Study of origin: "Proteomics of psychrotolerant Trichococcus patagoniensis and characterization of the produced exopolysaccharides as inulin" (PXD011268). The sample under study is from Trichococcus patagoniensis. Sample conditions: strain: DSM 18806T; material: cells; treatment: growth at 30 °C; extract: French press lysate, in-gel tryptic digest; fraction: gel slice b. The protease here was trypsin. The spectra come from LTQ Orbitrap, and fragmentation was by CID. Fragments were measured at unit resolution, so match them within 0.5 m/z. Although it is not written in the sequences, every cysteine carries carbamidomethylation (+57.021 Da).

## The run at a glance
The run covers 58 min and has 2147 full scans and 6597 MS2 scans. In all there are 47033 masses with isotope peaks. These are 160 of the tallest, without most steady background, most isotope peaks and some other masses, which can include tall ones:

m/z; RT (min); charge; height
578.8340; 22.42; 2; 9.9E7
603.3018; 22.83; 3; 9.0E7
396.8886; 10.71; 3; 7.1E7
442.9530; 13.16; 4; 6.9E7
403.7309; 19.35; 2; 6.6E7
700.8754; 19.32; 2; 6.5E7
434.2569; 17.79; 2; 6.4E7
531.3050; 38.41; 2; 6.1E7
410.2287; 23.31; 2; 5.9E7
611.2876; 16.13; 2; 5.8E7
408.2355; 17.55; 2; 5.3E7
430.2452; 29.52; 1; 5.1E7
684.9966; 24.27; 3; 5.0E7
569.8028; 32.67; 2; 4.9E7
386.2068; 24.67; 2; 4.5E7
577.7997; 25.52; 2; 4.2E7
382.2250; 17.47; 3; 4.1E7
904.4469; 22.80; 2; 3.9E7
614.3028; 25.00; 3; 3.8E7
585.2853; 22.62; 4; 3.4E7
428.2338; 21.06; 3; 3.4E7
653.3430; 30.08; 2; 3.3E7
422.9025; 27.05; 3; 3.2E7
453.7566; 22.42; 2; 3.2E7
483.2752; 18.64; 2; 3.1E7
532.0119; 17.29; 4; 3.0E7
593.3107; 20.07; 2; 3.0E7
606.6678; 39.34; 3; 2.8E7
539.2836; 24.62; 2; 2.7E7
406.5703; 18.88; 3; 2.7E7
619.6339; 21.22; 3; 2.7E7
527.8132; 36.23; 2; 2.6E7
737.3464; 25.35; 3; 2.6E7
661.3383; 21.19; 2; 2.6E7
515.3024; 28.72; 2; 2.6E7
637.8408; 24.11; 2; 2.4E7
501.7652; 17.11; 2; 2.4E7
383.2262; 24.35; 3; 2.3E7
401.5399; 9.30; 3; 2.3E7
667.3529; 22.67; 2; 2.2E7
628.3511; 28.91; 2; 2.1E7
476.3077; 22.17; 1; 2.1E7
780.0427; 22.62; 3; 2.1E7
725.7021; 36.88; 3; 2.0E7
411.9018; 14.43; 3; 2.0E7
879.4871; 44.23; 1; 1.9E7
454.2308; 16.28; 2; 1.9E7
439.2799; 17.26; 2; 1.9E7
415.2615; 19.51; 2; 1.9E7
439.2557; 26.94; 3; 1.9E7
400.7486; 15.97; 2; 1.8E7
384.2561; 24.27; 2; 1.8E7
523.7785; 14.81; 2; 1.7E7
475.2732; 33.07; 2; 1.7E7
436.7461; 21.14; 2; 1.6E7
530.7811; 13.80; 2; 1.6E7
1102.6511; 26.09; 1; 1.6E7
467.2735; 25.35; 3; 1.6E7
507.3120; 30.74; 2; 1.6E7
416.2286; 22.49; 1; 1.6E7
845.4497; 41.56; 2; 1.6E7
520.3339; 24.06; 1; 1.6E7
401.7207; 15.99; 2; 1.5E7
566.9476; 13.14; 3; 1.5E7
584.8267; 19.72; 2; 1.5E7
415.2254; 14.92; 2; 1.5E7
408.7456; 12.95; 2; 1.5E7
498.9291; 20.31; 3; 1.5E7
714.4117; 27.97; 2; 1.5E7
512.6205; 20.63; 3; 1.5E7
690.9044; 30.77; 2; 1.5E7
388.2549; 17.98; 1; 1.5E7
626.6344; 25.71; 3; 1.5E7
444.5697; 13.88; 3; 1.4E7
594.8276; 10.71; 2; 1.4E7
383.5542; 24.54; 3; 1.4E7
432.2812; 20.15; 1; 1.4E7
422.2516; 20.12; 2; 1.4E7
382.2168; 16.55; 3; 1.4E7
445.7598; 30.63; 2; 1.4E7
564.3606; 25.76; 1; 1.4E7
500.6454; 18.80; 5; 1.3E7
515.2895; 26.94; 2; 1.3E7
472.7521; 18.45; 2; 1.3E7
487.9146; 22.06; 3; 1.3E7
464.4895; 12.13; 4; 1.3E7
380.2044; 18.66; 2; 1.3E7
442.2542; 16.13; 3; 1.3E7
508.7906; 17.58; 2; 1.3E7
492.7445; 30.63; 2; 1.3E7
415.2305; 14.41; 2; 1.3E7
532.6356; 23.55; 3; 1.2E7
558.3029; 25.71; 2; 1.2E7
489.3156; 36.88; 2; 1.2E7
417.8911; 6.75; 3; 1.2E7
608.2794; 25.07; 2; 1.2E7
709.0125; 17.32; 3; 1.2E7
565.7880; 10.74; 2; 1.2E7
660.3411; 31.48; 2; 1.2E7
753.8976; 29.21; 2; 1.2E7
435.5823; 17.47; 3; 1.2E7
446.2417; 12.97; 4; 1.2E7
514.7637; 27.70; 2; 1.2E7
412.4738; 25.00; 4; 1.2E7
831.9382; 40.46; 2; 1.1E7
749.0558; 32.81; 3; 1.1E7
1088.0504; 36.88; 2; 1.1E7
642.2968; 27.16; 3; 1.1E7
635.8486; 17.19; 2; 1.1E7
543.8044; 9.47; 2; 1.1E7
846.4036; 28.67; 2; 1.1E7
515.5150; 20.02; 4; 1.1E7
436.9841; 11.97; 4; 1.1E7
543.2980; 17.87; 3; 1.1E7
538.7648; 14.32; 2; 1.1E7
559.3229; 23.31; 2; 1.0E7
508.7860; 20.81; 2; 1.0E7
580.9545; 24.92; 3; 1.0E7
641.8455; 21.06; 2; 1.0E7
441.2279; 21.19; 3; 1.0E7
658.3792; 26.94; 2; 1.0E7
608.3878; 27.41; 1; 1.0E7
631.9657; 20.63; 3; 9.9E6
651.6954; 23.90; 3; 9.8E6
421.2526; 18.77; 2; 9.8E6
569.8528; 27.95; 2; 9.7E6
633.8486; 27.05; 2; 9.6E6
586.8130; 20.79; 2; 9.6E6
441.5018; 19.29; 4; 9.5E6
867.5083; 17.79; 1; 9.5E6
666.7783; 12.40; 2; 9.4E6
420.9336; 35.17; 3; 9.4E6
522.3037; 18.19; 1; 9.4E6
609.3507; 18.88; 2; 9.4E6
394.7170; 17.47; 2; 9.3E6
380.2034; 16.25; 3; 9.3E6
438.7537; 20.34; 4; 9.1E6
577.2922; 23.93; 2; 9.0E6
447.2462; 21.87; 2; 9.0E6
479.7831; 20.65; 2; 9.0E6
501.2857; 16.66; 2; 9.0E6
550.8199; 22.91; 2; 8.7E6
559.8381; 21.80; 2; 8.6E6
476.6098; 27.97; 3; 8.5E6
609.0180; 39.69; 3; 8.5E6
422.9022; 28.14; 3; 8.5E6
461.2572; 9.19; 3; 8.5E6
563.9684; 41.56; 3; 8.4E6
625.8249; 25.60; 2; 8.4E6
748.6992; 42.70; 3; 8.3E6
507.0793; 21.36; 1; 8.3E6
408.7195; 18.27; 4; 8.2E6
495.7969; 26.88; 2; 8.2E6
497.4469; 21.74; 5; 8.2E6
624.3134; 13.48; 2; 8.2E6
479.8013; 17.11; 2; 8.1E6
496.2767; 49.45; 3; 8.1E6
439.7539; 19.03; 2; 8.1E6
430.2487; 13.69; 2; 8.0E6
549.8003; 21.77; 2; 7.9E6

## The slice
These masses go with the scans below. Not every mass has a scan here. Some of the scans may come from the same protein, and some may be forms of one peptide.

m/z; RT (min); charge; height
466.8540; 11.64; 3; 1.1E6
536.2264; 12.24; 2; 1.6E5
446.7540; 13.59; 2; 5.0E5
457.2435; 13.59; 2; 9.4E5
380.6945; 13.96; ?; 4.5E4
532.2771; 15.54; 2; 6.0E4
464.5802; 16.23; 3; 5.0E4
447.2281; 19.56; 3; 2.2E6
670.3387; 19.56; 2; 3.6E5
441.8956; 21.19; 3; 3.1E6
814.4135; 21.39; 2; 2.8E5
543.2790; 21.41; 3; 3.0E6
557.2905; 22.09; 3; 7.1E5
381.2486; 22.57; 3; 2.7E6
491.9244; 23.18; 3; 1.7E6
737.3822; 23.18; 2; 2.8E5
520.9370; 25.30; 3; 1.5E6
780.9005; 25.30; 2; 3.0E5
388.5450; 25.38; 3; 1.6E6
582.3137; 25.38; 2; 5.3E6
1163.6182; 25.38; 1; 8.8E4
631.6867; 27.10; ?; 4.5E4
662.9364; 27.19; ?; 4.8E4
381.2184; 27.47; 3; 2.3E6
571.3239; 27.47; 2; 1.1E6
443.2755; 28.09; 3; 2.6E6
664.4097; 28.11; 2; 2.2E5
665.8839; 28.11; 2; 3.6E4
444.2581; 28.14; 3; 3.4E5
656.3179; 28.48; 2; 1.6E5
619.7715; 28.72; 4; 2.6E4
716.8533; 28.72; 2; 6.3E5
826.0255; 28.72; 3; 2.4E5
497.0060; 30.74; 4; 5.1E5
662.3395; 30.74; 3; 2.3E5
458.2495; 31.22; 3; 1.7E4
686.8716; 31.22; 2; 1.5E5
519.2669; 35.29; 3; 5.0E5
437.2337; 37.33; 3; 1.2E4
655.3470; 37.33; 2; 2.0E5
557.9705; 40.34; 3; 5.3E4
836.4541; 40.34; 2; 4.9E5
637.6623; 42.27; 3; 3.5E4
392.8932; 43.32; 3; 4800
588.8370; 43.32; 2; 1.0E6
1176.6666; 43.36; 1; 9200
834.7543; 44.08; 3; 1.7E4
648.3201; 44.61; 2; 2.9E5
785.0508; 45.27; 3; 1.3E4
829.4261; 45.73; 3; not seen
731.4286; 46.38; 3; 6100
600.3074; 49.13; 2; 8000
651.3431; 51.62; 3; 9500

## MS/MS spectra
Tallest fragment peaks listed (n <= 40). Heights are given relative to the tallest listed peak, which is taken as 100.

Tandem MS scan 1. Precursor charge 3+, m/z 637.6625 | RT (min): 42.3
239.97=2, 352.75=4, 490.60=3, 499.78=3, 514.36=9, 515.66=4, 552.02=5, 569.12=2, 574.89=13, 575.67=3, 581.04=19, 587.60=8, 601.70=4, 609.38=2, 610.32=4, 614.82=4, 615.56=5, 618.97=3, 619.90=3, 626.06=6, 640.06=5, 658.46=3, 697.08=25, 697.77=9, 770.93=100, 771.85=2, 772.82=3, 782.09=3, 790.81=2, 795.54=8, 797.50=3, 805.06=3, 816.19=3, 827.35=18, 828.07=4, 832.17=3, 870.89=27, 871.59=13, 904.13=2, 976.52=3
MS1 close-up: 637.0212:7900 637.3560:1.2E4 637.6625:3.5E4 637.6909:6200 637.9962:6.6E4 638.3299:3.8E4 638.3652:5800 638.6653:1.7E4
Peak annotations:
m/z 514.36: y12+++
m/z 581.04: y14+++
m/z 640.06: y10++
m/z 658.46: y5
m/z 697.08: y11++
m/z 770.93: y12++
m/z 795.54: b14-H2O++
m/z 827.35: y13++
m/z 870.89: y14++
Putative peptide: GLSIFDM(ox)VQFVPKEER - 90%
From: 6-phospho-beta-glucosidase (C8U37_11659, A0A2T5IFU4)

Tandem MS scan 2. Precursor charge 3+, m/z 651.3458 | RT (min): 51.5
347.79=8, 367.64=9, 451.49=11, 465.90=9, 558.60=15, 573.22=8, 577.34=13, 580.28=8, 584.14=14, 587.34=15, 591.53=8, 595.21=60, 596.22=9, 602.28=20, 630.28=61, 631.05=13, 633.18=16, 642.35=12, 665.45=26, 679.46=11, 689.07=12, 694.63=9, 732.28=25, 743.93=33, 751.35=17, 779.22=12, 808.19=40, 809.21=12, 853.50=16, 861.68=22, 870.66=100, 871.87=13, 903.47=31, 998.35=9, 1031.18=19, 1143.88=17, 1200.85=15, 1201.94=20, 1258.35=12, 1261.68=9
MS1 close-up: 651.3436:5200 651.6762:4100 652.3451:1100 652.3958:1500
Peak annotations:
m/z 347.79: y6++
m/z 573.22: b9++
m/z 595.21: y5
m/z 596.22: y5 13C
m/z 630.28: b11++
m/z 679.46: b12++
m/z 732.28: y13++
m/z 743.93: b13++
m/z 751.35: y7
m/z 779.22: b14++
m/z 808.19: y8
m/z 809.21: y8 13C
m/z 870.66: y15++
m/z 903.47: b16++
Putative peptide: LVFEWLKDLGGVEAM(ox)TK - 99%
From: Phosphoserine aminotransferase (serC, A0A2T5IN74)

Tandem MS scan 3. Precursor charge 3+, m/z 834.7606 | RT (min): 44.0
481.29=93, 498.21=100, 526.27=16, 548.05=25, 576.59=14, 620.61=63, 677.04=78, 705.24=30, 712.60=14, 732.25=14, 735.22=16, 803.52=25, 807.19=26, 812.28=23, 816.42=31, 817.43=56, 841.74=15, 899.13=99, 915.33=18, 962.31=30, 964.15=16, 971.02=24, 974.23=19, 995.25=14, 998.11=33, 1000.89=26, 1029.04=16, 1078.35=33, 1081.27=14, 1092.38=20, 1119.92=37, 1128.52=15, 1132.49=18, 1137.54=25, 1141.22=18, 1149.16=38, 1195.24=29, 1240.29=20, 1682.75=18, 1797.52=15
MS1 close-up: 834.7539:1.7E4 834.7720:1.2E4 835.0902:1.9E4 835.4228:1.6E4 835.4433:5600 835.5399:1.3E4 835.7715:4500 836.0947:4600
Peak annotations:
m/z 620.61: b13++
m/z 677.04: b14++
m/z 705.24: y6
m/z 712.60: b15++
m/z 899.13: b19++
m/z 915.33: y18++
m/z 962.31: y19-H2O++
m/z 964.15: y9
m/z 995.25: b21-H2O++
m/z 1078.35: y10
m/z 1128.52: y23++
m/z 1149.16: y11
m/z 1240.29: b13
m/z 1797.52: b19
Putative peptide: M(ox)VDGAALAPDAVILANGDSPIFNSK - 90%
From: Lipid II isoglutaminyl synthase (glutamine-hydrolyzing) subunit MurT (murT, A0A2T5IN84)

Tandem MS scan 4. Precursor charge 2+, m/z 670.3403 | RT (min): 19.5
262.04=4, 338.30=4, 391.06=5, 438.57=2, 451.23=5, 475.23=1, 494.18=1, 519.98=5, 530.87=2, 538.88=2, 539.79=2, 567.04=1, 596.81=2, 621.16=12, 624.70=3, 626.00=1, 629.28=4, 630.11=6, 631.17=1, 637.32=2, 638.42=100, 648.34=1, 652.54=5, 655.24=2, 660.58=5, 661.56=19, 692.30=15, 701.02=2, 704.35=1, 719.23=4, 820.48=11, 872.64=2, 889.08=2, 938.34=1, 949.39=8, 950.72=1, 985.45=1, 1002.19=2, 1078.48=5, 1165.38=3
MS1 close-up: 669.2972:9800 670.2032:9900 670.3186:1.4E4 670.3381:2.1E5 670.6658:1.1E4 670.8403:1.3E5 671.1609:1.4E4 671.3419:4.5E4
Peak annotations:
m/z 262.04: b2
m/z 391.06: b3
m/z 451.23: y3
m/z 519.98: b4
m/z 539.79: y9++
m/z 621.16: y5
m/z 630.11: b5-H2O
m/z 661.56: parent-H2O++
m/z 692.30: y6
m/z 701.02: b6-H2O
m/z 719.23: b6
m/z 820.48: y7
m/z 889.08: b8
m/z 949.39: y8
m/z 1002.19: b9
m/z 1078.48: y9
m/z 1165.38: b10
Putative peptide: M(ox)NEEKAGLLYR - 99%
From: Phosphoserine aminotransferase (serC, A0A2T5IN74)

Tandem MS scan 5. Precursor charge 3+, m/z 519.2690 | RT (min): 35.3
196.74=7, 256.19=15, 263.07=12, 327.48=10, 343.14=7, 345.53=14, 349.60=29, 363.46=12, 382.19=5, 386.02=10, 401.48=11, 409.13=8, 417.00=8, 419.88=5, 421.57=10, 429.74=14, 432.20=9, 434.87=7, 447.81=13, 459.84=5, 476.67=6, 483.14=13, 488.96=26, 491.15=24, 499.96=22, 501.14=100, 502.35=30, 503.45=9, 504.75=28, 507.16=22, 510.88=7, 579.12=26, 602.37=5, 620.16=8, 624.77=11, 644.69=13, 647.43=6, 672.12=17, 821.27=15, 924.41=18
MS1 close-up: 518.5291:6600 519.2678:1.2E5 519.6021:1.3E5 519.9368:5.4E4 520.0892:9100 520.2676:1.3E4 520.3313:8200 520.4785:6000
Peak annotations: no ion series assigned
Putative peptide: no peptide assigned

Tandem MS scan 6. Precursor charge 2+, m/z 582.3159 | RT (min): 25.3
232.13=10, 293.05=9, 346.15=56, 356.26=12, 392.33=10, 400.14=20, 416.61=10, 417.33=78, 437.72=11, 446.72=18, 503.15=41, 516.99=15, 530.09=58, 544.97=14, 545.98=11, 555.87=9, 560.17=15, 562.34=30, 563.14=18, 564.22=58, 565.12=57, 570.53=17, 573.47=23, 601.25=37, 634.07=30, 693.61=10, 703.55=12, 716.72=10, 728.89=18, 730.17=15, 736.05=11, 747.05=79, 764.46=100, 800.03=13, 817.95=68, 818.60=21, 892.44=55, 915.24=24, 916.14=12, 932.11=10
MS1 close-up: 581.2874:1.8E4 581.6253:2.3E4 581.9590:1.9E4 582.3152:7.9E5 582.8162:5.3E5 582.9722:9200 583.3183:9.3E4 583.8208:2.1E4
Peak annotations:
m/z 232.13: y2
m/z 346.15: y3
m/z 400.14: b4
m/z 417.33: y4
m/z 446.72: y8++
m/z 503.15: y9++
m/z 530.09: y5
m/z 573.47: parent-H2O++
m/z 601.25: y6
m/z 634.07: b6
m/z 730.17: b7-NH3
m/z 764.46: y7
m/z 892.44: y8
m/z 915.24: b9-NH3
m/z 916.14: b9-NH3 13C
Putative peptide: SAIQYALANGR - 99%
From: Isocitrate dehydrogenase [NADP] (C8U37_101225, A0A2T5IRE4)

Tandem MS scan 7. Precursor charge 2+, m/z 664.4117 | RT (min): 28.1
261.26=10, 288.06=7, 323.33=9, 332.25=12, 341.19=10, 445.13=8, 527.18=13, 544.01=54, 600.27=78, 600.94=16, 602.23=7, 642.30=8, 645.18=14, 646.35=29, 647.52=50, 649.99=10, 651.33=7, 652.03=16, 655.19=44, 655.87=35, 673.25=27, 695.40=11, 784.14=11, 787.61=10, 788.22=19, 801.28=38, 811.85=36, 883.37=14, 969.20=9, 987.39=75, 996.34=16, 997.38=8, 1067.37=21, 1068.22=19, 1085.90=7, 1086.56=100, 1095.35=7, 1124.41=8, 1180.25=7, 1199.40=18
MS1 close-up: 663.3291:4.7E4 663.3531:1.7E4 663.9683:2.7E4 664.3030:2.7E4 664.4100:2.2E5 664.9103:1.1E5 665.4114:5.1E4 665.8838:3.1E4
Peak annotations:
m/z 332.25: y4
m/z 341.19: b3
m/z 445.13: y5
m/z 527.18: b4
m/z 544.01: y6
m/z 600.27: y11++
m/z 673.25: y7
m/z 784.14: b6 or y8-NH3
m/z 801.28: y8
m/z 883.37: b7
m/z 987.39: y9
m/z 996.34: b8
m/z 997.38: b8 13C
m/z 1067.37: b9
m/z 1086.56: y10
m/z 1124.41: b10
m/z 1199.40: y11
Putative peptide: KIVWKEVLAGGK - 99%
From: Isocitrate dehydrogenase [NADP] (C8U37_101225, A0A2T5IRE4)

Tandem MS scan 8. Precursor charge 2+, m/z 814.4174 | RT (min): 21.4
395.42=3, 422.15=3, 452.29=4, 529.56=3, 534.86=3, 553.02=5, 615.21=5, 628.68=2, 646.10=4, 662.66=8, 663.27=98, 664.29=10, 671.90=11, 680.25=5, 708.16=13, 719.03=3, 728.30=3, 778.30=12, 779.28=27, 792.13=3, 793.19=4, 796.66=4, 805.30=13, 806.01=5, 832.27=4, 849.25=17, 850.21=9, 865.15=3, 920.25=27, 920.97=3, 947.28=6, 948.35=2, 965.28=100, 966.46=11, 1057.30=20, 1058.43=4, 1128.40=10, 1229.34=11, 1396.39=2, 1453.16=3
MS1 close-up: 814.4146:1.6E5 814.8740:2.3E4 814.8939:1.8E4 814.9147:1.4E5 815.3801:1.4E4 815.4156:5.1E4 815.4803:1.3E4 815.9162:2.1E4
Peak annotations:
m/z 553.02: b6-H2O
m/z 615.21: y12++
m/z 646.10: y6-NH3
m/z 663.27: y6
m/z 664.29: y6 13C
m/z 671.90: y13++
m/z 680.25: a7
m/z 708.16: b7
m/z 728.30: y14++
m/z 778.30: y7
m/z 779.28: b8
m/z 805.30: parent-H2O++
m/z 849.25: y8
m/z 920.25: y9
m/z 947.28: b10-H2O
m/z 948.35: b10-H2O 13C
m/z 965.28: b10
m/z 966.46: b10 13C
m/z 1057.30: y10
m/z 1058.43: y10 13C
m/z 1128.40: y11
m/z 1229.34: y12
m/z 1396.39: b14
Putative peptide: ATILTAHAADPNGYGR - 99%
From: Bifunctional protein GlmU (glmU, A0A2T5IPB8)

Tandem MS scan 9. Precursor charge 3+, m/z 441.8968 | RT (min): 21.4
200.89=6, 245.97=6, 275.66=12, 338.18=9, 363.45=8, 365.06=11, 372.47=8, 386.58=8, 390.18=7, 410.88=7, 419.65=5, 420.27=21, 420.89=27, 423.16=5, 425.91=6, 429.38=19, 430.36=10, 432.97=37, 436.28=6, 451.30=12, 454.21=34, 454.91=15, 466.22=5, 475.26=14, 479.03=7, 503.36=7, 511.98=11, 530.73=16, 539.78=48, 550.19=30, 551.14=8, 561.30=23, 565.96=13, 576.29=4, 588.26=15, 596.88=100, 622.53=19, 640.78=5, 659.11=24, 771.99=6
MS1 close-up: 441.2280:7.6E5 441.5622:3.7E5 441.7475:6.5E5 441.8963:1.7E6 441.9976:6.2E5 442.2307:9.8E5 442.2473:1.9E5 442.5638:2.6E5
Compared with scan 4, this peptide measures about 16.00 Da lighter. Recurring here: scan 4's y3 and y9++. Moved by the same mass: that scan's b2 to 245.97.
Peak annotations:
m/z 245.97: b2
m/z 338.18: y2
m/z 410.88: y7++
m/z 451.30: y3
m/z 466.22: y8-H2O++
m/z 475.26: y8++
m/z 539.78: y9++
m/z 596.88: y10++
Putative peptide: MNEEKAGLLYR - 99%
From: Phosphoserine aminotransferase (serC, A0A2T5IN74)

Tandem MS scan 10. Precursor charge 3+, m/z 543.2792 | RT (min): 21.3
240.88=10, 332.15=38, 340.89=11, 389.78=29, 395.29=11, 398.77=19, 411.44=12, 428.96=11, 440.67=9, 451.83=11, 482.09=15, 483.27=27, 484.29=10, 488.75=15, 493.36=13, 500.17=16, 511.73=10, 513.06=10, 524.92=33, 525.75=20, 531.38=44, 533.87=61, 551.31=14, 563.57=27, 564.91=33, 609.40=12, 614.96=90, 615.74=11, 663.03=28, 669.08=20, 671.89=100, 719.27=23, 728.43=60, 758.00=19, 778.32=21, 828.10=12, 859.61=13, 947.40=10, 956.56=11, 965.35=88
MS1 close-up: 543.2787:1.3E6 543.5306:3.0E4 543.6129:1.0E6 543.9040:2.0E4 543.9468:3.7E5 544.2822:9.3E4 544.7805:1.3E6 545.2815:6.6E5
Same neutral mass as scan 8, in a different charge state and at about the same time. Shared peaks include scan 8's b10, y7, y12++, y13++ and y14++.
Peak annotations:
m/z 332.15: y6++
m/z 395.29: y3
m/z 482.09: b5-H2O
m/z 483.27: b10++
m/z 500.17: b5
m/z 531.38: b11++
m/z 564.91: y11++
m/z 614.96: y12++
m/z 663.03: y6 or y13-H2O++
m/z 671.89: y13++
m/z 728.43: y14++
m/z 778.32: y7
m/z 947.40: b10-H2O
m/z 965.35: b10
Putative peptide: ATILTAHAADPNGYGR - 99%
From: Bifunctional protein GlmU (glmU, A0A2T5IPB8)

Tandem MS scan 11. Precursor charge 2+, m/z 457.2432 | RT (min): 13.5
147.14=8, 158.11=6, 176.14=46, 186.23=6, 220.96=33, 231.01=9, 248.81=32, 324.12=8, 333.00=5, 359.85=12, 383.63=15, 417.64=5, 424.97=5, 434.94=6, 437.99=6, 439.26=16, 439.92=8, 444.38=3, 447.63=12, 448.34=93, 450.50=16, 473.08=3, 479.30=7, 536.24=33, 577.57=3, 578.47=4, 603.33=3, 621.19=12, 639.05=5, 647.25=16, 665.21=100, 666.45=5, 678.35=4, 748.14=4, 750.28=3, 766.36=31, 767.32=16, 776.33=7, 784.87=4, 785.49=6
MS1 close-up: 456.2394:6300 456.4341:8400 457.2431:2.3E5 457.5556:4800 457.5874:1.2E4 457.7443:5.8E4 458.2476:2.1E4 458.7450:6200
Peak annotations:
m/z 147.14: y1
m/z 220.96: a2
m/z 231.01: b2-H2O
m/z 248.81: b2
m/z 383.63: y7++
m/z 434.94: b4
m/z 448.34: parent-H2O++
m/z 479.30: y4
m/z 536.24: y5
m/z 621.19: b6-H2O
m/z 639.05: b6
m/z 647.25: y6-H2O
m/z 665.21: y6
m/z 750.28: b7-NH3
m/z 766.36: y7
Putative peptide: FTEGGFKK - 99%
From: Isocitrate dehydrogenase [NADP] (C8U37_101225, A0A2T5IRE4)

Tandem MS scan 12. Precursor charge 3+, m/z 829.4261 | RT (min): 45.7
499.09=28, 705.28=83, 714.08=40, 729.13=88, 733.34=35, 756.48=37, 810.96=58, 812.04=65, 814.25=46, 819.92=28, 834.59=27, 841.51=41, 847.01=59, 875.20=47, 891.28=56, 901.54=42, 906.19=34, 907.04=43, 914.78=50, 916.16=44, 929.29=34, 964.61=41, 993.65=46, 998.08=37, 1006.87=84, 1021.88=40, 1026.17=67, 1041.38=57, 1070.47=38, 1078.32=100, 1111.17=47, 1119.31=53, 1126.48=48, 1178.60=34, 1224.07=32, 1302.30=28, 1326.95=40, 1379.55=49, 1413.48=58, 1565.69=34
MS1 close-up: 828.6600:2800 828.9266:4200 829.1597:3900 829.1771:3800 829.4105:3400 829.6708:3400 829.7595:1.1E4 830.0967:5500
Against scan 3, the neutral mass is about 16.00 Da lighter. Shared peaks include that scan's y6 and y10. Shifted by that mass, divided by the ion's charge: scan 3's b19++ to 891.28.
Peak annotations:
m/z 705.28: y6
m/z 729.13: b8
m/z 891.28: b19++
m/z 907.04: y8
m/z 914.78: y18++
m/z 1006.87: y20++
m/z 1078.32: y10
m/z 1111.17: b12
m/z 1178.60: y24++
Putative peptide: MVDGAALAPDAVILANGDSPIFNSK - 90%
From: Lipid II isoglutaminyl synthase (glutamine-hydrolyzing) subunit MurT (murT, A0A2T5IN84)

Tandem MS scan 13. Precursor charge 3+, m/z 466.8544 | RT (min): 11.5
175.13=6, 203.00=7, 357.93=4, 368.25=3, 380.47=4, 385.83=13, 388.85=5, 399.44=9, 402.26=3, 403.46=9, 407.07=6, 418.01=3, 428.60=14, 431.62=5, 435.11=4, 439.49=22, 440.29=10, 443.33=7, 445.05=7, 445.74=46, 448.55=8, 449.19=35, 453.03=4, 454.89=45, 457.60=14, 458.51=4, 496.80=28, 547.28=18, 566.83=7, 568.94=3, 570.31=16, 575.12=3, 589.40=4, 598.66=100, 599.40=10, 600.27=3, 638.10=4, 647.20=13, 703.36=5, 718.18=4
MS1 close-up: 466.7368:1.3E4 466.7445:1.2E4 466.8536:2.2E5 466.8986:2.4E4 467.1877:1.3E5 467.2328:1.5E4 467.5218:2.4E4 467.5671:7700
Peak annotations:
m/z 203.00: b2
m/z 399.44: y3 or y10+++
m/z 403.46: y6++
m/z 407.07: b4
m/z 428.60: y11+++
m/z 435.11: b8++
m/z 496.80: y8++
m/z 570.31: y9++
m/z 598.66: y10++
Putative peptide: DSGM(ox)SVM(ox)EMSHR - 75%; alternatively DSGM(ox)SVMEM(ox)SHR - 20%
The fragments leave the site open.
From: Phosphoserine aminotransferase (serC, A0A2T5IN74)

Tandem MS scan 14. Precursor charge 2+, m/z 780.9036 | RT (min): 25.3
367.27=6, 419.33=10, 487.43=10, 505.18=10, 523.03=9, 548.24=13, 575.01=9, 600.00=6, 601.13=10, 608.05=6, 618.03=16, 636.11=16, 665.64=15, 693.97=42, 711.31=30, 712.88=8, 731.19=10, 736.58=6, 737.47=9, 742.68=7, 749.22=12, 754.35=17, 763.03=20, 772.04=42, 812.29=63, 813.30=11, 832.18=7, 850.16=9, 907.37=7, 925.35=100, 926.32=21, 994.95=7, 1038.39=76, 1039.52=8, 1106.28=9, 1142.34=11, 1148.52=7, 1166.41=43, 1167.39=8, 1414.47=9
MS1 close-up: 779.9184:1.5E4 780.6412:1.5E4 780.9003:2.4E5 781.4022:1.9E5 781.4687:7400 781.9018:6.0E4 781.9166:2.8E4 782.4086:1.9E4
Peak annotations:
m/z 505.18: b5-H2O
m/z 523.03: b5
m/z 548.24: y5
m/z 608.05: a6
m/z 618.03: b6-H2O
m/z 636.11: b6
m/z 693.97: y12++
m/z 711.31: y6
m/z 731.19: b7-H2O
m/z 737.47: y13++
m/z 749.22: b7
m/z 772.04: parent-H2O++
m/z 812.29: y7
m/z 813.30: y7 13C
m/z 832.18: b8-H2O
m/z 850.16: b8
m/z 907.37: y8-H2O
m/z 925.35: y8
m/z 926.32: y8 13C
m/z 1038.39: y9
m/z 1039.52: y9 13C
m/z 1142.34: b10
m/z 1148.52: y10-H2O
m/z 1166.41: y10
m/z 1167.39: y10 13C
m/z 1414.47: b13
Putative peptide: SSGYQILTYESGKK - 99%
From: Zn/Cd-binding protein ZinT (C8U37_102151, A0A2T5IQG2)

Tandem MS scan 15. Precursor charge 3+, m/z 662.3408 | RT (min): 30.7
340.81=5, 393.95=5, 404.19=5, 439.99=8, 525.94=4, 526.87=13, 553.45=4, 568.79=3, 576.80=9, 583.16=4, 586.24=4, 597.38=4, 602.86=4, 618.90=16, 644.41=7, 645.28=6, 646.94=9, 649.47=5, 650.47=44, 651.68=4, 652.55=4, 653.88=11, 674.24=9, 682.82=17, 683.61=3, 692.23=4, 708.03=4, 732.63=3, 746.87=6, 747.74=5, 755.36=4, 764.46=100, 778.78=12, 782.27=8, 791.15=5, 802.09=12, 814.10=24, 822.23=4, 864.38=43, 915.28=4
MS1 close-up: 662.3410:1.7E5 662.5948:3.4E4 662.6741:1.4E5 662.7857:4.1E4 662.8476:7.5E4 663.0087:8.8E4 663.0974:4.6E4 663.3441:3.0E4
Peak annotations:
m/z 404.19: y4
m/z 526.87: y9++ or b9-H2O++
m/z 576.80: y15+++
m/z 618.90: y11++
m/z 650.47: y6
m/z 682.82: y12++
m/z 764.46: y13++
m/z 778.78: y7
m/z 814.10: y14++
m/z 864.38: y15++
Putative peptide: EQTVYQALHHQFVASAR - 99%
From: 6-phospho-beta-glucosidase (C8U37_11659, A0A2T5IFU4)

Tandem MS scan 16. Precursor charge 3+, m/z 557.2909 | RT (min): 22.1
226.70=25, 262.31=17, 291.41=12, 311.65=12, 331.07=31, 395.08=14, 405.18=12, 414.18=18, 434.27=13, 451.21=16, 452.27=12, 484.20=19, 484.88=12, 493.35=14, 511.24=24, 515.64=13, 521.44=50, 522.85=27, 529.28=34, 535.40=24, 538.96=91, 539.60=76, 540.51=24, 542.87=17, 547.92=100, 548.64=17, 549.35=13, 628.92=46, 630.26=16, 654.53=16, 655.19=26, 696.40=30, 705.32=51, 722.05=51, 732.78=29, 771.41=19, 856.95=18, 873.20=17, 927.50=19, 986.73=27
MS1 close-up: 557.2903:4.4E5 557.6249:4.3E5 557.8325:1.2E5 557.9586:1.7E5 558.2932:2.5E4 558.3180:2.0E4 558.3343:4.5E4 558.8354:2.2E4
Peak annotations:
m/z 262.31: y2
m/z 434.27: y4
m/z 548.64: y10++
m/z 705.32: b13++
m/z 722.05: y13++
m/z 771.41: y14++
Putative peptide: KVFEAAVEKAYGDSR - 25%
From: Isocitrate dehydrogenase [NADP] (C8U37_101225, A0A2T5IRE4), if the peptide is right

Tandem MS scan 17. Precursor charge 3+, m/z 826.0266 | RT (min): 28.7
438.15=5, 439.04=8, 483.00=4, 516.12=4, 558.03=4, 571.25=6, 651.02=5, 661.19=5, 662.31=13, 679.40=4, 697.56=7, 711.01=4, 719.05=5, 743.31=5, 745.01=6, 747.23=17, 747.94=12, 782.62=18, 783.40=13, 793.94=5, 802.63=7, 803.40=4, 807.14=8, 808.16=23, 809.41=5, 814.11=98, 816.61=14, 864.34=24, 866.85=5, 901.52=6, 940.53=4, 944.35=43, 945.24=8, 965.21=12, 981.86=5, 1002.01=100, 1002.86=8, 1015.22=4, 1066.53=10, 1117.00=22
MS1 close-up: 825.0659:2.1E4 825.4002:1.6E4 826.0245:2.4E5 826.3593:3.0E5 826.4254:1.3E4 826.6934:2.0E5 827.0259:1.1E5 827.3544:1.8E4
Peak annotations:
m/z 571.25: b5-H2O
m/z 662.31: y11++
m/z 719.05: y12++
m/z 747.23: y13++
m/z 864.34: y15++
m/z 901.52: y8-NH3
m/z 944.35: y16++
m/z 965.21: b8-H2O
m/z 1002.01: y17++
m/z 1066.53: y18++
m/z 1117.00: y19++
Putative peptide: ENTEDCYAGIEFEAQSEEAKR - 90%
From: Isocitrate dehydrogenase [NADP] (C8U37_101225, A0A2T5IRE4)

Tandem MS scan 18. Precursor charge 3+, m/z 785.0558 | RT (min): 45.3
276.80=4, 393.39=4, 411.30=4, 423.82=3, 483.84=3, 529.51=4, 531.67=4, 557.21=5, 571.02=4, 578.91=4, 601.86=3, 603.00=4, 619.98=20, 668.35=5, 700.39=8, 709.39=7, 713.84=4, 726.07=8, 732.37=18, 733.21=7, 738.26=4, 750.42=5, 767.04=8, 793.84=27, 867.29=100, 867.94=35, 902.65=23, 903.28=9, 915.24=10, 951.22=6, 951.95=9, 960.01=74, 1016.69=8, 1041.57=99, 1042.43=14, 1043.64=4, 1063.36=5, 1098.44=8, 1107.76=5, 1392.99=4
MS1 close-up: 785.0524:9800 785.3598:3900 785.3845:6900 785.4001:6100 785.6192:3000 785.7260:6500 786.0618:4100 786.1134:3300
Peak annotations:
m/z 276.80: y2-NH3
m/z 529.51: y13+++
m/z 603.00: b6-NH3
m/z 619.98: b6
m/z 732.37: y18+++
m/z 793.84: y13++
m/z 867.29: y14++
m/z 902.65: y15++
m/z 960.01: y16++
m/z 1041.57: y17++
Putative peptide: ASIYNAFPYEGVKELTEFM(ox)K - 90%
From: Phosphoserine aminotransferase (serC, A0A2T5IN74)

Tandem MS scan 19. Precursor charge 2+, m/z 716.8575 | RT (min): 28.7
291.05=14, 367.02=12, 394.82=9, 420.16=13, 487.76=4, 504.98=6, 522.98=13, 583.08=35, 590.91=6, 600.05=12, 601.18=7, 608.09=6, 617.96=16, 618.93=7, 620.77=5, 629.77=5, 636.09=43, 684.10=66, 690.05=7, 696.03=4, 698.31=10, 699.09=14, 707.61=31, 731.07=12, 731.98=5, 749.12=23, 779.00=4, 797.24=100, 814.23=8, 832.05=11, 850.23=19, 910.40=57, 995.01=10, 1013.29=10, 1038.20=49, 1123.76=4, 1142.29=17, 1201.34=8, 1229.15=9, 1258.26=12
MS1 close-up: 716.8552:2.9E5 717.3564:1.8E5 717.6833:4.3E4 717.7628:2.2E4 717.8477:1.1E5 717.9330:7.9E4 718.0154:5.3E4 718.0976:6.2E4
Relative to scan 14, the neutral mass is about 128.09 Da lighter. Shared peaks include that scan's b5, b6, b7, b8 and b10. Moved by the same mass: scan 14's y5 to 420.16 (y4 here), y6 to 583.08 (y5 here), y7 to 684.10 (y6 here), y8 to 797.24 (y7 here), y9 to 910.40 (y8 here).
Peak annotations:
m/z 291.05: y3
m/z 367.02: a4
m/z 394.82: b4
m/z 420.16: y4
m/z 504.98: b5-H2O
m/z 522.98: b5
m/z 583.08: y5
m/z 608.09: a6
m/z 617.96: b6-H2O
m/z 620.77: y11-H2O++
m/z 629.77: y11++
m/z 636.09: b6
m/z 684.10: y6
m/z 707.61: parent-H2O++
m/z 731.07: b7-H2O
m/z 731.98: b7-H2O 13C
m/z 749.12: b7
m/z 779.00: y7-H2O
m/z 797.24: y7
m/z 832.05: b8-H2O
m/z 850.23: b8
m/z 910.40: y8
m/z 1013.29: b9
m/z 1038.20: y9
m/z 1142.29: b10
m/z 1201.34: y10
m/z 1229.15: b11
m/z 1258.26: y11
Putative peptide: SSGYQILTYESGK - 99%
From: Zn/Cd-binding protein ZinT (C8U37_102151, A0A2T5IQG2)

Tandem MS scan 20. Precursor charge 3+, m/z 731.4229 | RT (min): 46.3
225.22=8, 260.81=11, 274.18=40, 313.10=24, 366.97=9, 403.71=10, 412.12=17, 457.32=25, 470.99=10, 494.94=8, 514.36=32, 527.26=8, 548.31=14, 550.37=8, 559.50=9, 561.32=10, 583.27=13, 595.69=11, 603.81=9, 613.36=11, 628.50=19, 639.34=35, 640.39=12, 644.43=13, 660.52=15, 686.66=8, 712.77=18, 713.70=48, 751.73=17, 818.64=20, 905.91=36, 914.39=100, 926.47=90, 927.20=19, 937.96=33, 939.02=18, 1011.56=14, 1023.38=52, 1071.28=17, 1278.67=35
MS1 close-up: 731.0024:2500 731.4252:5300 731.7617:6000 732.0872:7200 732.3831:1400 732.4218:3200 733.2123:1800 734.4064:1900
Peak annotations:
m/z 313.10: a4
m/z 457.32: y4-NH3
m/z 514.36: y9++
m/z 583.27: b11++
m/z 628.50: y11++
m/z 914.39: y8
m/z 926.47: y16++
m/z 1011.56: y18++
m/z 1023.38: b19++
m/z 1278.67: b12
Putative peptide: VAGIPEEKLEVLPEITDVIK - 90%
From: Lipid II isoglutaminyl synthase (glutamine-hydrolyzing) subunit MurT (murT, A0A2T5IN84)

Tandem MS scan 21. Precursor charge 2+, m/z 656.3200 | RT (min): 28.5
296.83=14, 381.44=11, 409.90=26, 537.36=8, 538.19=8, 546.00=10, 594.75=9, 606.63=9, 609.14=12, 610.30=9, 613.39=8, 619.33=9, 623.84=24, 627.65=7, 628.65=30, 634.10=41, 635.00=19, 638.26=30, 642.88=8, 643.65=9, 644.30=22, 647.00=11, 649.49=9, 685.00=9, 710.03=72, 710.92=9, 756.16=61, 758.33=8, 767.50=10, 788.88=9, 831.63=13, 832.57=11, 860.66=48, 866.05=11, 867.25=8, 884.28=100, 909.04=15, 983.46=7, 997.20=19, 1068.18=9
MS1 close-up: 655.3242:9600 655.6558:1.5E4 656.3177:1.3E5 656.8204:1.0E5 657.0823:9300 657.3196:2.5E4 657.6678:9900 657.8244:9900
Peak annotations:
m/z 296.83: b3-H2O
m/z 409.90: b4-H2O
m/z 609.14: y5
m/z 647.00: parent-H2O++
m/z 756.16: y6
m/z 884.28: y7
m/z 997.20: y8
m/z 1068.18: y9
Putative peptide: ENAIQFM(ox)DSLK - 99%
From: O-acetylhomoserine (Thiol)-lyase (C8U37_101176, A0A2T5IR78)

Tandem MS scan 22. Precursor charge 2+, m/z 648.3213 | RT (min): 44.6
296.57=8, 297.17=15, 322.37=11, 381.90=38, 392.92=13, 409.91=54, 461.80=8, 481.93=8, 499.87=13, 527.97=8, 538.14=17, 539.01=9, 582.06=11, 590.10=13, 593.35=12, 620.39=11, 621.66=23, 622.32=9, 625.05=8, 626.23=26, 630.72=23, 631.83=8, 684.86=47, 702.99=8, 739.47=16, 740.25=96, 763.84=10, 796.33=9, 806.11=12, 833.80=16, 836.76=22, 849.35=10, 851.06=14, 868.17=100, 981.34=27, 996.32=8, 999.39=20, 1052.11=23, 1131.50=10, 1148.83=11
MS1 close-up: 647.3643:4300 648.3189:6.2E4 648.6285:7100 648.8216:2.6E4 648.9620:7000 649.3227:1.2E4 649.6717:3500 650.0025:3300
Relative to scan 21, this peptide measures about 16.00 Da lighter. Shifted by that mass: scan 21's y5 to 593.35, y6 to 740.25, y7 to 868.17, y8 to 981.34.
Peak annotations:
m/z 297.17: y5++ or b3-H2O
m/z 409.91: b4-H2O
m/z 527.97: a5
m/z 538.14: b5-H2O
m/z 593.35: y5
m/z 702.99: b6
m/z 740.25: y6
m/z 868.17: y7
m/z 981.34: y8
m/z 1131.50: b10-H2O
Putative peptide: ENAIQFMDSLK - 99%
From: O-acetylhomoserine (Thiol)-lyase (C8U37_101176, A0A2T5IR78)

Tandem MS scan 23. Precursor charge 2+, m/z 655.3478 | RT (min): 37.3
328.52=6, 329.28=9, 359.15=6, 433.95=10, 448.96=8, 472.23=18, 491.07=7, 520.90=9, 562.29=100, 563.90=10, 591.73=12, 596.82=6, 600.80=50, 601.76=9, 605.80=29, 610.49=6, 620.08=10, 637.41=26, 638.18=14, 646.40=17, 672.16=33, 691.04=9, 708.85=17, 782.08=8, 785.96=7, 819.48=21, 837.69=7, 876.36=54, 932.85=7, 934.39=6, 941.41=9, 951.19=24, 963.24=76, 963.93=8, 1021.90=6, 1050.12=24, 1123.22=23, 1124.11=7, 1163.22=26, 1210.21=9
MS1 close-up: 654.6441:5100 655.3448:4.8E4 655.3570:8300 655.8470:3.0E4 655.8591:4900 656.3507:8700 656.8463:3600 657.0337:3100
Peak annotations:
m/z 359.15: y3
m/z 433.95: b4
m/z 472.23: y4
m/z 491.07: b5
m/z 562.29: y10++
m/z 605.80: y11++
m/z 620.08: b6-H2O
m/z 646.40: parent-H2O++
m/z 672.16: y6
m/z 691.04: b7-H2O
m/z 708.85: b7
m/z 819.48: y7
m/z 876.36: y8
m/z 951.19: b9
m/z 963.24: y9
m/z 1050.12: b10
m/z 1123.22: y10
m/z 1124.11: y10 13C
m/z 1163.22: b11
m/z 1210.21: y11
Putative peptide: VSCSGFAELVIK - 99%
From: Isocitrate dehydrogenase [NADP] (C8U37_101225, A0A2T5IRE4)

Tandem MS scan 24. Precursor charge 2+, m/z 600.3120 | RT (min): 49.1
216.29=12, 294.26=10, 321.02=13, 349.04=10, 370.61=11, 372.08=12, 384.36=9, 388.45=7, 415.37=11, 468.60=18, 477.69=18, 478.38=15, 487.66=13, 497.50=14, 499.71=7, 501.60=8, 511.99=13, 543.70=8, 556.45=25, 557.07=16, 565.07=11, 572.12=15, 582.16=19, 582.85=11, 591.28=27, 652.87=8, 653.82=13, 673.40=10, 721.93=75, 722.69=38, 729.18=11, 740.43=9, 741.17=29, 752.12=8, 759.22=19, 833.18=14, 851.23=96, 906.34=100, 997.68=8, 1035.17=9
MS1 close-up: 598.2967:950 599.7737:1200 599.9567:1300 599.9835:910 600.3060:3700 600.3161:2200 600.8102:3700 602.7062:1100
Peak annotations:
m/z 294.26: y2
m/z 321.02: a4
m/z 349.04: b4
m/z 499.71: y8++
m/z 511.99: y4
m/z 557.07: b6-H2O
m/z 591.28: parent-H2O++
m/z 721.93: y6
m/z 741.17: b8-H2O
m/z 759.22: b8
m/z 851.23: y7
m/z 906.34: b9
Putative peptide: SGGFEPLAFFK - 99%
From: Methionine synthase II (Cobalamin-independent) (C8U37_11949, A0A2T5IDY8)

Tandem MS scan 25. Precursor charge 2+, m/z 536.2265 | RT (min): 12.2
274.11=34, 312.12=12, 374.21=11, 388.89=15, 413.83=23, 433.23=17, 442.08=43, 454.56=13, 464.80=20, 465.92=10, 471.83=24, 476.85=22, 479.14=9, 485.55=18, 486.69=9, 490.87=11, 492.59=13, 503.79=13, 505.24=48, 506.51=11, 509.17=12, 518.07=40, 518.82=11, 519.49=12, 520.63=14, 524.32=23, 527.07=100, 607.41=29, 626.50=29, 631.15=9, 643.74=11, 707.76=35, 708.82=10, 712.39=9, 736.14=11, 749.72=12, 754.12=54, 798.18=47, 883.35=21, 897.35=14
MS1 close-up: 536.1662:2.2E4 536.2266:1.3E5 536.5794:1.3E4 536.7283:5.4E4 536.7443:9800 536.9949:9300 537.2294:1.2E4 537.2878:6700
Peak annotations:
m/z 274.11: y2
m/z 442.08: y7++
m/z 527.07: parent-H2O++
m/z 607.41: y5
m/z 754.12: y6
m/z 798.18: b7
m/z 883.35: y7
m/z 897.35: b8
Putative peptide: TSEM(ox)SMDVR - 98%
From: 6-phospho-beta-glucosidase (C8U37_11659, A0A2T5IFU4)

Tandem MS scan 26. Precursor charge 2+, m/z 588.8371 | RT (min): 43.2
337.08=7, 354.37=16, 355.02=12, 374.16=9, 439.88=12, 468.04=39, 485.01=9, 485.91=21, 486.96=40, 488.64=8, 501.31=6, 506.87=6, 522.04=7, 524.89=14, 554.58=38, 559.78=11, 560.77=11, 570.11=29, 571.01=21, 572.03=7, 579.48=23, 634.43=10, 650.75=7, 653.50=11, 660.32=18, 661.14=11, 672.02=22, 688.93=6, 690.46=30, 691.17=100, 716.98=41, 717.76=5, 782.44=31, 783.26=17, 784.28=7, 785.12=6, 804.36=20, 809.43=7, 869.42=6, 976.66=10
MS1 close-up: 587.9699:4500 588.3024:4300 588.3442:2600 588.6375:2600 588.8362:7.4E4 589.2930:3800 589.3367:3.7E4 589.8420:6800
Peak annotations:
m/z 355.02: b4-H2O
m/z 374.16: y3
m/z 468.04: b5-H2O
m/z 486.96: y4
m/z 488.64: y9++
m/z 634.43: y5
m/z 690.46: b7
m/z 691.17: y6
m/z 804.36: y7
m/z 976.66: y9
Putative peptide: EATALGFLNLK - 99%
From: Phosphoserine aminotransferase (serC, A0A2T5IN74)

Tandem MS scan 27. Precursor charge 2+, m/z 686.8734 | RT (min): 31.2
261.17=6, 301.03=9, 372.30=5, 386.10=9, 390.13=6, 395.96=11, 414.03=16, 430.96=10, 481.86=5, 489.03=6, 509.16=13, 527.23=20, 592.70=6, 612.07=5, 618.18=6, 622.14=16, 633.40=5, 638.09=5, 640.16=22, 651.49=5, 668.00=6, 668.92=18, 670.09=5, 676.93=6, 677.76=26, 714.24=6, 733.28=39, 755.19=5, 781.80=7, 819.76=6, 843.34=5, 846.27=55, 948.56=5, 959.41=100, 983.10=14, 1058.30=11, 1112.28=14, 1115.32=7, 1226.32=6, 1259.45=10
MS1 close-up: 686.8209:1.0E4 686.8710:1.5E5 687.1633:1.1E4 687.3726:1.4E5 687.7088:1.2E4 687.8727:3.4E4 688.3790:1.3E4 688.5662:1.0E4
Peak annotations:
m/z 261.17: y2
m/z 386.10: a5
m/z 390.13: y3
m/z 395.96: b5-H2O
m/z 414.03: b5
m/z 489.03: y4
m/z 509.16: b6-H2O
m/z 527.23: b6
m/z 592.70: y11-H2O++
m/z 618.18: y5
m/z 622.14: b7-H2O
m/z 640.16: b7
m/z 677.76: parent-H2O++
m/z 733.28: y6
m/z 755.19: b8
m/z 846.27: y7
m/z 959.41: y8
m/z 983.10: b10
m/z 1058.30: y9
m/z 1112.28: b11
m/z 1115.32: y10
m/z 1226.32: b12
m/z 1259.45: y12
Putative peptide: IGSGVLIDEVENK - 99%
From: 6-phospho-beta-glucosidase (C8U37_11659, A0A2T5IFU4)

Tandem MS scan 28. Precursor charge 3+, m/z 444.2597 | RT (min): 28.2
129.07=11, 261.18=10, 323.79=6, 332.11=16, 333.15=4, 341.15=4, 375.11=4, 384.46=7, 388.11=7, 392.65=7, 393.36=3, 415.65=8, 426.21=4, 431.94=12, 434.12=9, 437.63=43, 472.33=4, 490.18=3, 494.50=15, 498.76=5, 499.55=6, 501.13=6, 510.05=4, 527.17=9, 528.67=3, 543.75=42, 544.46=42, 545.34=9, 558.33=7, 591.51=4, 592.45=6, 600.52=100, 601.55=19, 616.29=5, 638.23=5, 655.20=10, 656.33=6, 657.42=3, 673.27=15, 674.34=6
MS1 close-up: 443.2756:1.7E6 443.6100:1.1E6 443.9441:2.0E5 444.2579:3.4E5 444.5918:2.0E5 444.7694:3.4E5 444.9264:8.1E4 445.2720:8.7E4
Peak annotations:
m/z 129.07: y1-H2O
m/z 388.11: y4
m/z 415.65: b7++ or y11+++
m/z 472.33: b8++
m/z 494.50: y9++
m/z 616.29: y6
Putative peptide: SKKELEDLLAGK - 90%
From: 6-phospho-beta-glucosidase (C8U37_11659, A0A2T5IFU4)

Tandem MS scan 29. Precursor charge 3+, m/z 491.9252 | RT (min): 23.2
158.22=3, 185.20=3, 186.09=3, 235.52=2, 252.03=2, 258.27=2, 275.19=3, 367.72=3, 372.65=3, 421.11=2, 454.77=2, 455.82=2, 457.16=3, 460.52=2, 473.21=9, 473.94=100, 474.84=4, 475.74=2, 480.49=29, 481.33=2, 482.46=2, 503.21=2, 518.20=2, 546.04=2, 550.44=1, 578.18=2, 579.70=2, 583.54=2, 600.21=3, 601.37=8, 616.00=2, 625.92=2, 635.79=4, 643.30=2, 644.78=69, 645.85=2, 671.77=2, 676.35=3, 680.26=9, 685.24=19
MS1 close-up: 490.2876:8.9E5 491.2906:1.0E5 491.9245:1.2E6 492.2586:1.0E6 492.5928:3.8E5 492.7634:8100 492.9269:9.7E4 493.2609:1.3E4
Peak annotations:
m/z 158.22: a2
m/z 275.19: y2
m/z 372.65: y6++
m/z 601.37: b6 or y10++
m/z 644.78: y11++
m/z 680.26: y12++
Putative peptide: NASDNVEKIVEQK - 99%
From: Bifunctional protein GlmU (glmU, A0A2T5IPB8)

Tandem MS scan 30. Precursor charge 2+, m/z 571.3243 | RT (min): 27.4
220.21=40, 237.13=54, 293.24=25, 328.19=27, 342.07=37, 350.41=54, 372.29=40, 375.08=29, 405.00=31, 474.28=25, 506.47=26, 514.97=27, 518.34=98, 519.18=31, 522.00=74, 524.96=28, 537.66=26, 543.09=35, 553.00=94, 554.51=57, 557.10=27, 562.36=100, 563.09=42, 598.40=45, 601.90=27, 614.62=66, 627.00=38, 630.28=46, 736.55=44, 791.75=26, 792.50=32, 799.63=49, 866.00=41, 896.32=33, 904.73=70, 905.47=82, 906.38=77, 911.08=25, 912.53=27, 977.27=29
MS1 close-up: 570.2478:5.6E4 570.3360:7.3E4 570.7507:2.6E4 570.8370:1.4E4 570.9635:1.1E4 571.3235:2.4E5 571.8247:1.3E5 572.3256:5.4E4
Peak annotations:
m/z 237.13: b2
m/z 350.41: b3
m/z 375.08: y3
m/z 474.28: y4
m/z 522.00: y9++
m/z 562.36: parent-H2O++
m/z 792.50: y7
m/z 896.32: b8
m/z 905.47: y8
Putative peptide: VHIGNFVEVK - 99%
From: Bifunctional protein GlmU (glmU, A0A2T5IPB8)

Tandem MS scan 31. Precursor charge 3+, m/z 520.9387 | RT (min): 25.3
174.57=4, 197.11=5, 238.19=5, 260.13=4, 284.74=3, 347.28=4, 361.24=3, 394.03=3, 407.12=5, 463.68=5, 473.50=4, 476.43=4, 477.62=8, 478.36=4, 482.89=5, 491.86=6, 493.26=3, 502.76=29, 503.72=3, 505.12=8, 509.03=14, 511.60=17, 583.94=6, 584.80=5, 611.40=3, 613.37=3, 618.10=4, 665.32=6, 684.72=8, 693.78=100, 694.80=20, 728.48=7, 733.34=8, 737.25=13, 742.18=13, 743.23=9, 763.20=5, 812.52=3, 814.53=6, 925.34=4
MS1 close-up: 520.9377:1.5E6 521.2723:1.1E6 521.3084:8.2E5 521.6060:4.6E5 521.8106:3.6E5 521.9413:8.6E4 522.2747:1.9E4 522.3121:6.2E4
The same neutral mass as scan 14, at another charge and at about the same time. The peaks in common include that scan's y7, y12++ and y13++.
Peak annotations:
m/z 505.12: b5-H2O
m/z 511.60: y9-NH3++
m/z 583.94: y10++
m/z 665.32: y11++
m/z 693.78: y12++
m/z 737.25: y13++
m/z 812.52: y7
Putative peptide: SSGYQILTYESGKK - 90%
From: Zn/Cd-binding protein ZinT (C8U37_102151, A0A2T5IQG2)

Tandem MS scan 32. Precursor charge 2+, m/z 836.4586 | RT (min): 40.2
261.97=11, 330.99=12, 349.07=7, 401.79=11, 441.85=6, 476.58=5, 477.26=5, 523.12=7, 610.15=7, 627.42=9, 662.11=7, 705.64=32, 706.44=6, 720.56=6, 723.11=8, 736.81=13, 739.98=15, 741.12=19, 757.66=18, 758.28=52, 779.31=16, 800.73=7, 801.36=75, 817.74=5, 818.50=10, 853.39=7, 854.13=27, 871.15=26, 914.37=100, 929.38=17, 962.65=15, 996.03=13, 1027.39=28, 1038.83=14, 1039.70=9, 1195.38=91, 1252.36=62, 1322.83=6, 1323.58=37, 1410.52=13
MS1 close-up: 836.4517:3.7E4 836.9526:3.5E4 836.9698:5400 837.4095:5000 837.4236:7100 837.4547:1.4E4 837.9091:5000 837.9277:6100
Peak annotations:
m/z 261.97: b2
m/z 330.99: b3-H2O
m/z 349.07: b3
m/z 401.79: b4-H2O
m/z 477.26: b5
m/z 662.11: y13++
m/z 705.64: y14++
m/z 741.12: b8-NH3
m/z 758.28: b8
m/z 779.31: y15++
m/z 801.36: y7
m/z 853.39: b9-H2O
m/z 854.13: b9-NH3
m/z 871.15: b9
m/z 914.37: y8
m/z 1027.39: y9
m/z 1195.38: y11
m/z 1252.36: y12
m/z 1323.58: y13
m/z 1410.52: y14
Putative peptide: NFSAGPAILPESVLEK - 99%
From: Phosphoserine aminotransferase (serC, A0A2T5IN74)

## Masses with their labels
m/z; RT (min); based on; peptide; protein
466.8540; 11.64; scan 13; DSGM(ox)SVM(ox)EMSHR (site uncertain); serC
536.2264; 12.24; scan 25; TSEM(ox)SMDVR; 6-phospho-beta-glucosidase (A0A2T5IFU4)
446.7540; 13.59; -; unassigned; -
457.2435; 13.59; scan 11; FTEGGFKK; Isocitrate dehydrogenase [NADP] (A0A2T5IRE4)
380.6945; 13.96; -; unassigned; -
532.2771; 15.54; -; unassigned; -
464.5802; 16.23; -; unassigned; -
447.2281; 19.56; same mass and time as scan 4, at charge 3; M(ox)NEEKAGLLYR; serC
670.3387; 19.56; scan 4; M(ox)NEEKAGLLYR; serC
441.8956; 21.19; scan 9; MNEEKAGLLYR; serC
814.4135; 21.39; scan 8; ATILTAHAADPNGYGR; glmU
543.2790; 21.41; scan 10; ATILTAHAADPNGYGR; glmU
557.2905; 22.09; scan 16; KVFEAAVEKAYGDSR (only a guess); Isocitrate dehydrogenase [NADP] (A0A2T5IRE4), if the peptide is right
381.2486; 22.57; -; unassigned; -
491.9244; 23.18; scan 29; NASDNVEKIVEQK; glmU
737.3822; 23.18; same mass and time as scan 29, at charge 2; NASDNVEKIVEQK; glmU
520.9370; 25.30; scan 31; SSGYQILTYESGKK; Zn/Cd-binding protein ZinT (A0A2T5IQG2)
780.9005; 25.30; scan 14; SSGYQILTYESGKK; Zn/Cd-binding protein ZinT (A0A2T5IQG2)
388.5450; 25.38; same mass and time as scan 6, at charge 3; SAIQYALANGR; Isocitrate dehydrogenase [NADP] (A0A2T5IRE4)
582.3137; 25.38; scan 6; SAIQYALANGR; Isocitrate dehydrogenase [NADP] (A0A2T5IRE4)
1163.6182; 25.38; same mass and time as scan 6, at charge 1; SAIQYALANGR; Isocitrate dehydrogenase [NADP] (A0A2T5IRE4)
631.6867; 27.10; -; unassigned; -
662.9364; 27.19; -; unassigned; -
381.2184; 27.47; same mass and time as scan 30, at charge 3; VHIGNFVEVK; glmU
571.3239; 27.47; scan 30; VHIGNFVEVK; glmU
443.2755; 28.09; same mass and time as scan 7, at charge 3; KIVWKEVLAGGK; Isocitrate dehydrogenase [NADP] (A0A2T5IRE4)
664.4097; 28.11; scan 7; KIVWKEVLAGGK; Isocitrate dehydrogenase [NADP] (A0A2T5IRE4)
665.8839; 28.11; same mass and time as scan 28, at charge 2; SKKELEDLLAGK; 6-phospho-beta-glucosidase (A0A2T5IFU4)
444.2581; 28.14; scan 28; SKKELEDLLAGK; 6-phospho-beta-glucosidase (A0A2T5IFU4)
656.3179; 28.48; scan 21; ENAIQFM(ox)DSLK; O-acetylhomoserine (Thiol)-lyase (A0A2T5IR78)
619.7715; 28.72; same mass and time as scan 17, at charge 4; ENTEDCYAGIEFEAQSEEAKR; Isocitrate dehydrogenase [NADP] (A0A2T5IRE4)
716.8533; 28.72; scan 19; SSGYQILTYESGK; Zn/Cd-binding protein ZinT (A0A2T5IQG2)
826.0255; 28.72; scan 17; ENTEDCYAGIEFEAQSEEAKR; Isocitrate dehydrogenase [NADP] (A0A2T5IRE4)
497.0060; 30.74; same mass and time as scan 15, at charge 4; EQTVYQALHHQFVASAR; 6-phospho-beta-glucosidase (A0A2T5IFU4)
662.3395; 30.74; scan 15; EQTVYQALHHQFVASAR; 6-phospho-beta-glucosidase (A0A2T5IFU4)
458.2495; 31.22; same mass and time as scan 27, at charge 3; IGSGVLIDEVENK; 6-phospho-beta-glucosidase (A0A2T5IFU4)
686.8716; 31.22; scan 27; IGSGVLIDEVENK; 6-phospho-beta-glucosidase (A0A2T5IFU4)
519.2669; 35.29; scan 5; unassigned; -
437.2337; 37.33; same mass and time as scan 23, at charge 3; VSCSGFAELVIK; Isocitrate dehydrogenase [NADP] (A0A2T5IRE4)
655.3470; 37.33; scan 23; VSCSGFAELVIK; Isocitrate dehydrogenase [NADP] (A0A2T5IRE4)
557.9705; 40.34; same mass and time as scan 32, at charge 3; NFSAGPAILPESVLEK; serC
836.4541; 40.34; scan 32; NFSAGPAILPESVLEK; serC
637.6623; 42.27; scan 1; GLSIFDM(ox)VQFVPKEER; 6-phospho-beta-glucosidase (A0A2T5IFU4)
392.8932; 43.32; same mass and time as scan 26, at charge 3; EATALGFLNLK; serC
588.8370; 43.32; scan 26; EATALGFLNLK; serC
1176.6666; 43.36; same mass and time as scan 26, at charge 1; EATALGFLNLK; serC
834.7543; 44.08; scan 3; M(ox)VDGAALAPDAVILANGDSPIFNSK; murT
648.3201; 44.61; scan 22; ENAIQFMDSLK; O-acetylhomoserine (Thiol)-lyase (A0A2T5IR78)
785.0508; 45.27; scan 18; ASIYNAFPYEGVKELTEFM(ox)K; serC
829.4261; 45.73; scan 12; MVDGAALAPDAVILANGDSPIFNSK; murT
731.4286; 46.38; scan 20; VAGIPEEKLEVLPEITDVIK; murT
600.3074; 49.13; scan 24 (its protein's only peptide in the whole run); SGGFEPLAFFK; Methionine synthase II (Cobalamin-independent) (A0A2T5IDY8) (rests on one peptide)
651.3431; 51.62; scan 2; LVFEWLKDLGGVEAM(ox)TK; serC

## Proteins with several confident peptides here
- Scans 1, 15, 25, 27 and 28: 5 peptides of 6-phospho-beta-glucosidase (C8U37_11659, A0A2T5IFU4). These scans cover residues 28-64 and 198-227 of its 481 residues.
- Scans 2, 4, 9, 13, 18, 26 and 32: 6 peptides of Phosphoserine aminotransferase (serC, A0A2T5IN74). These scans cover residues 6-21, 31-42, 247-274, 312-322 and 332-351 of its 361 residues.
- Scans 3, 12 and 20: 2 peptides of Lipid II isoglutaminyl synthase (glutamine-hydrolyzing) subunit MurT (murT, A0A2T5IN84). These scans cover residues 154-178 and 394-413 of its 450 residues.
- Scans 6, 7, 11, 17 and 23: 5 peptides of Isocitrate dehydrogenase [NADP] (C8U37_101225, A0A2T5IRE4). These scans cover residues 55-66, 145-165, 203-213, 227-234 and 411-422 of its 424 residues. Scan 16 may belong here too.
- Scans 8, 10, 29 and 30: 3 peptides of Bifunctional protein GlmU (glmU, A0A2T5IPB8). These scans cover residues 126-141, 145-157 and 342-351 of its 458 residues.
- Scans 14, 19 and 31: 2 peptides of Zn/Cd-binding protein ZinT (C8U37_102151, A0A2T5IQG2). These scans cover residues 289-302 of its 375 residues.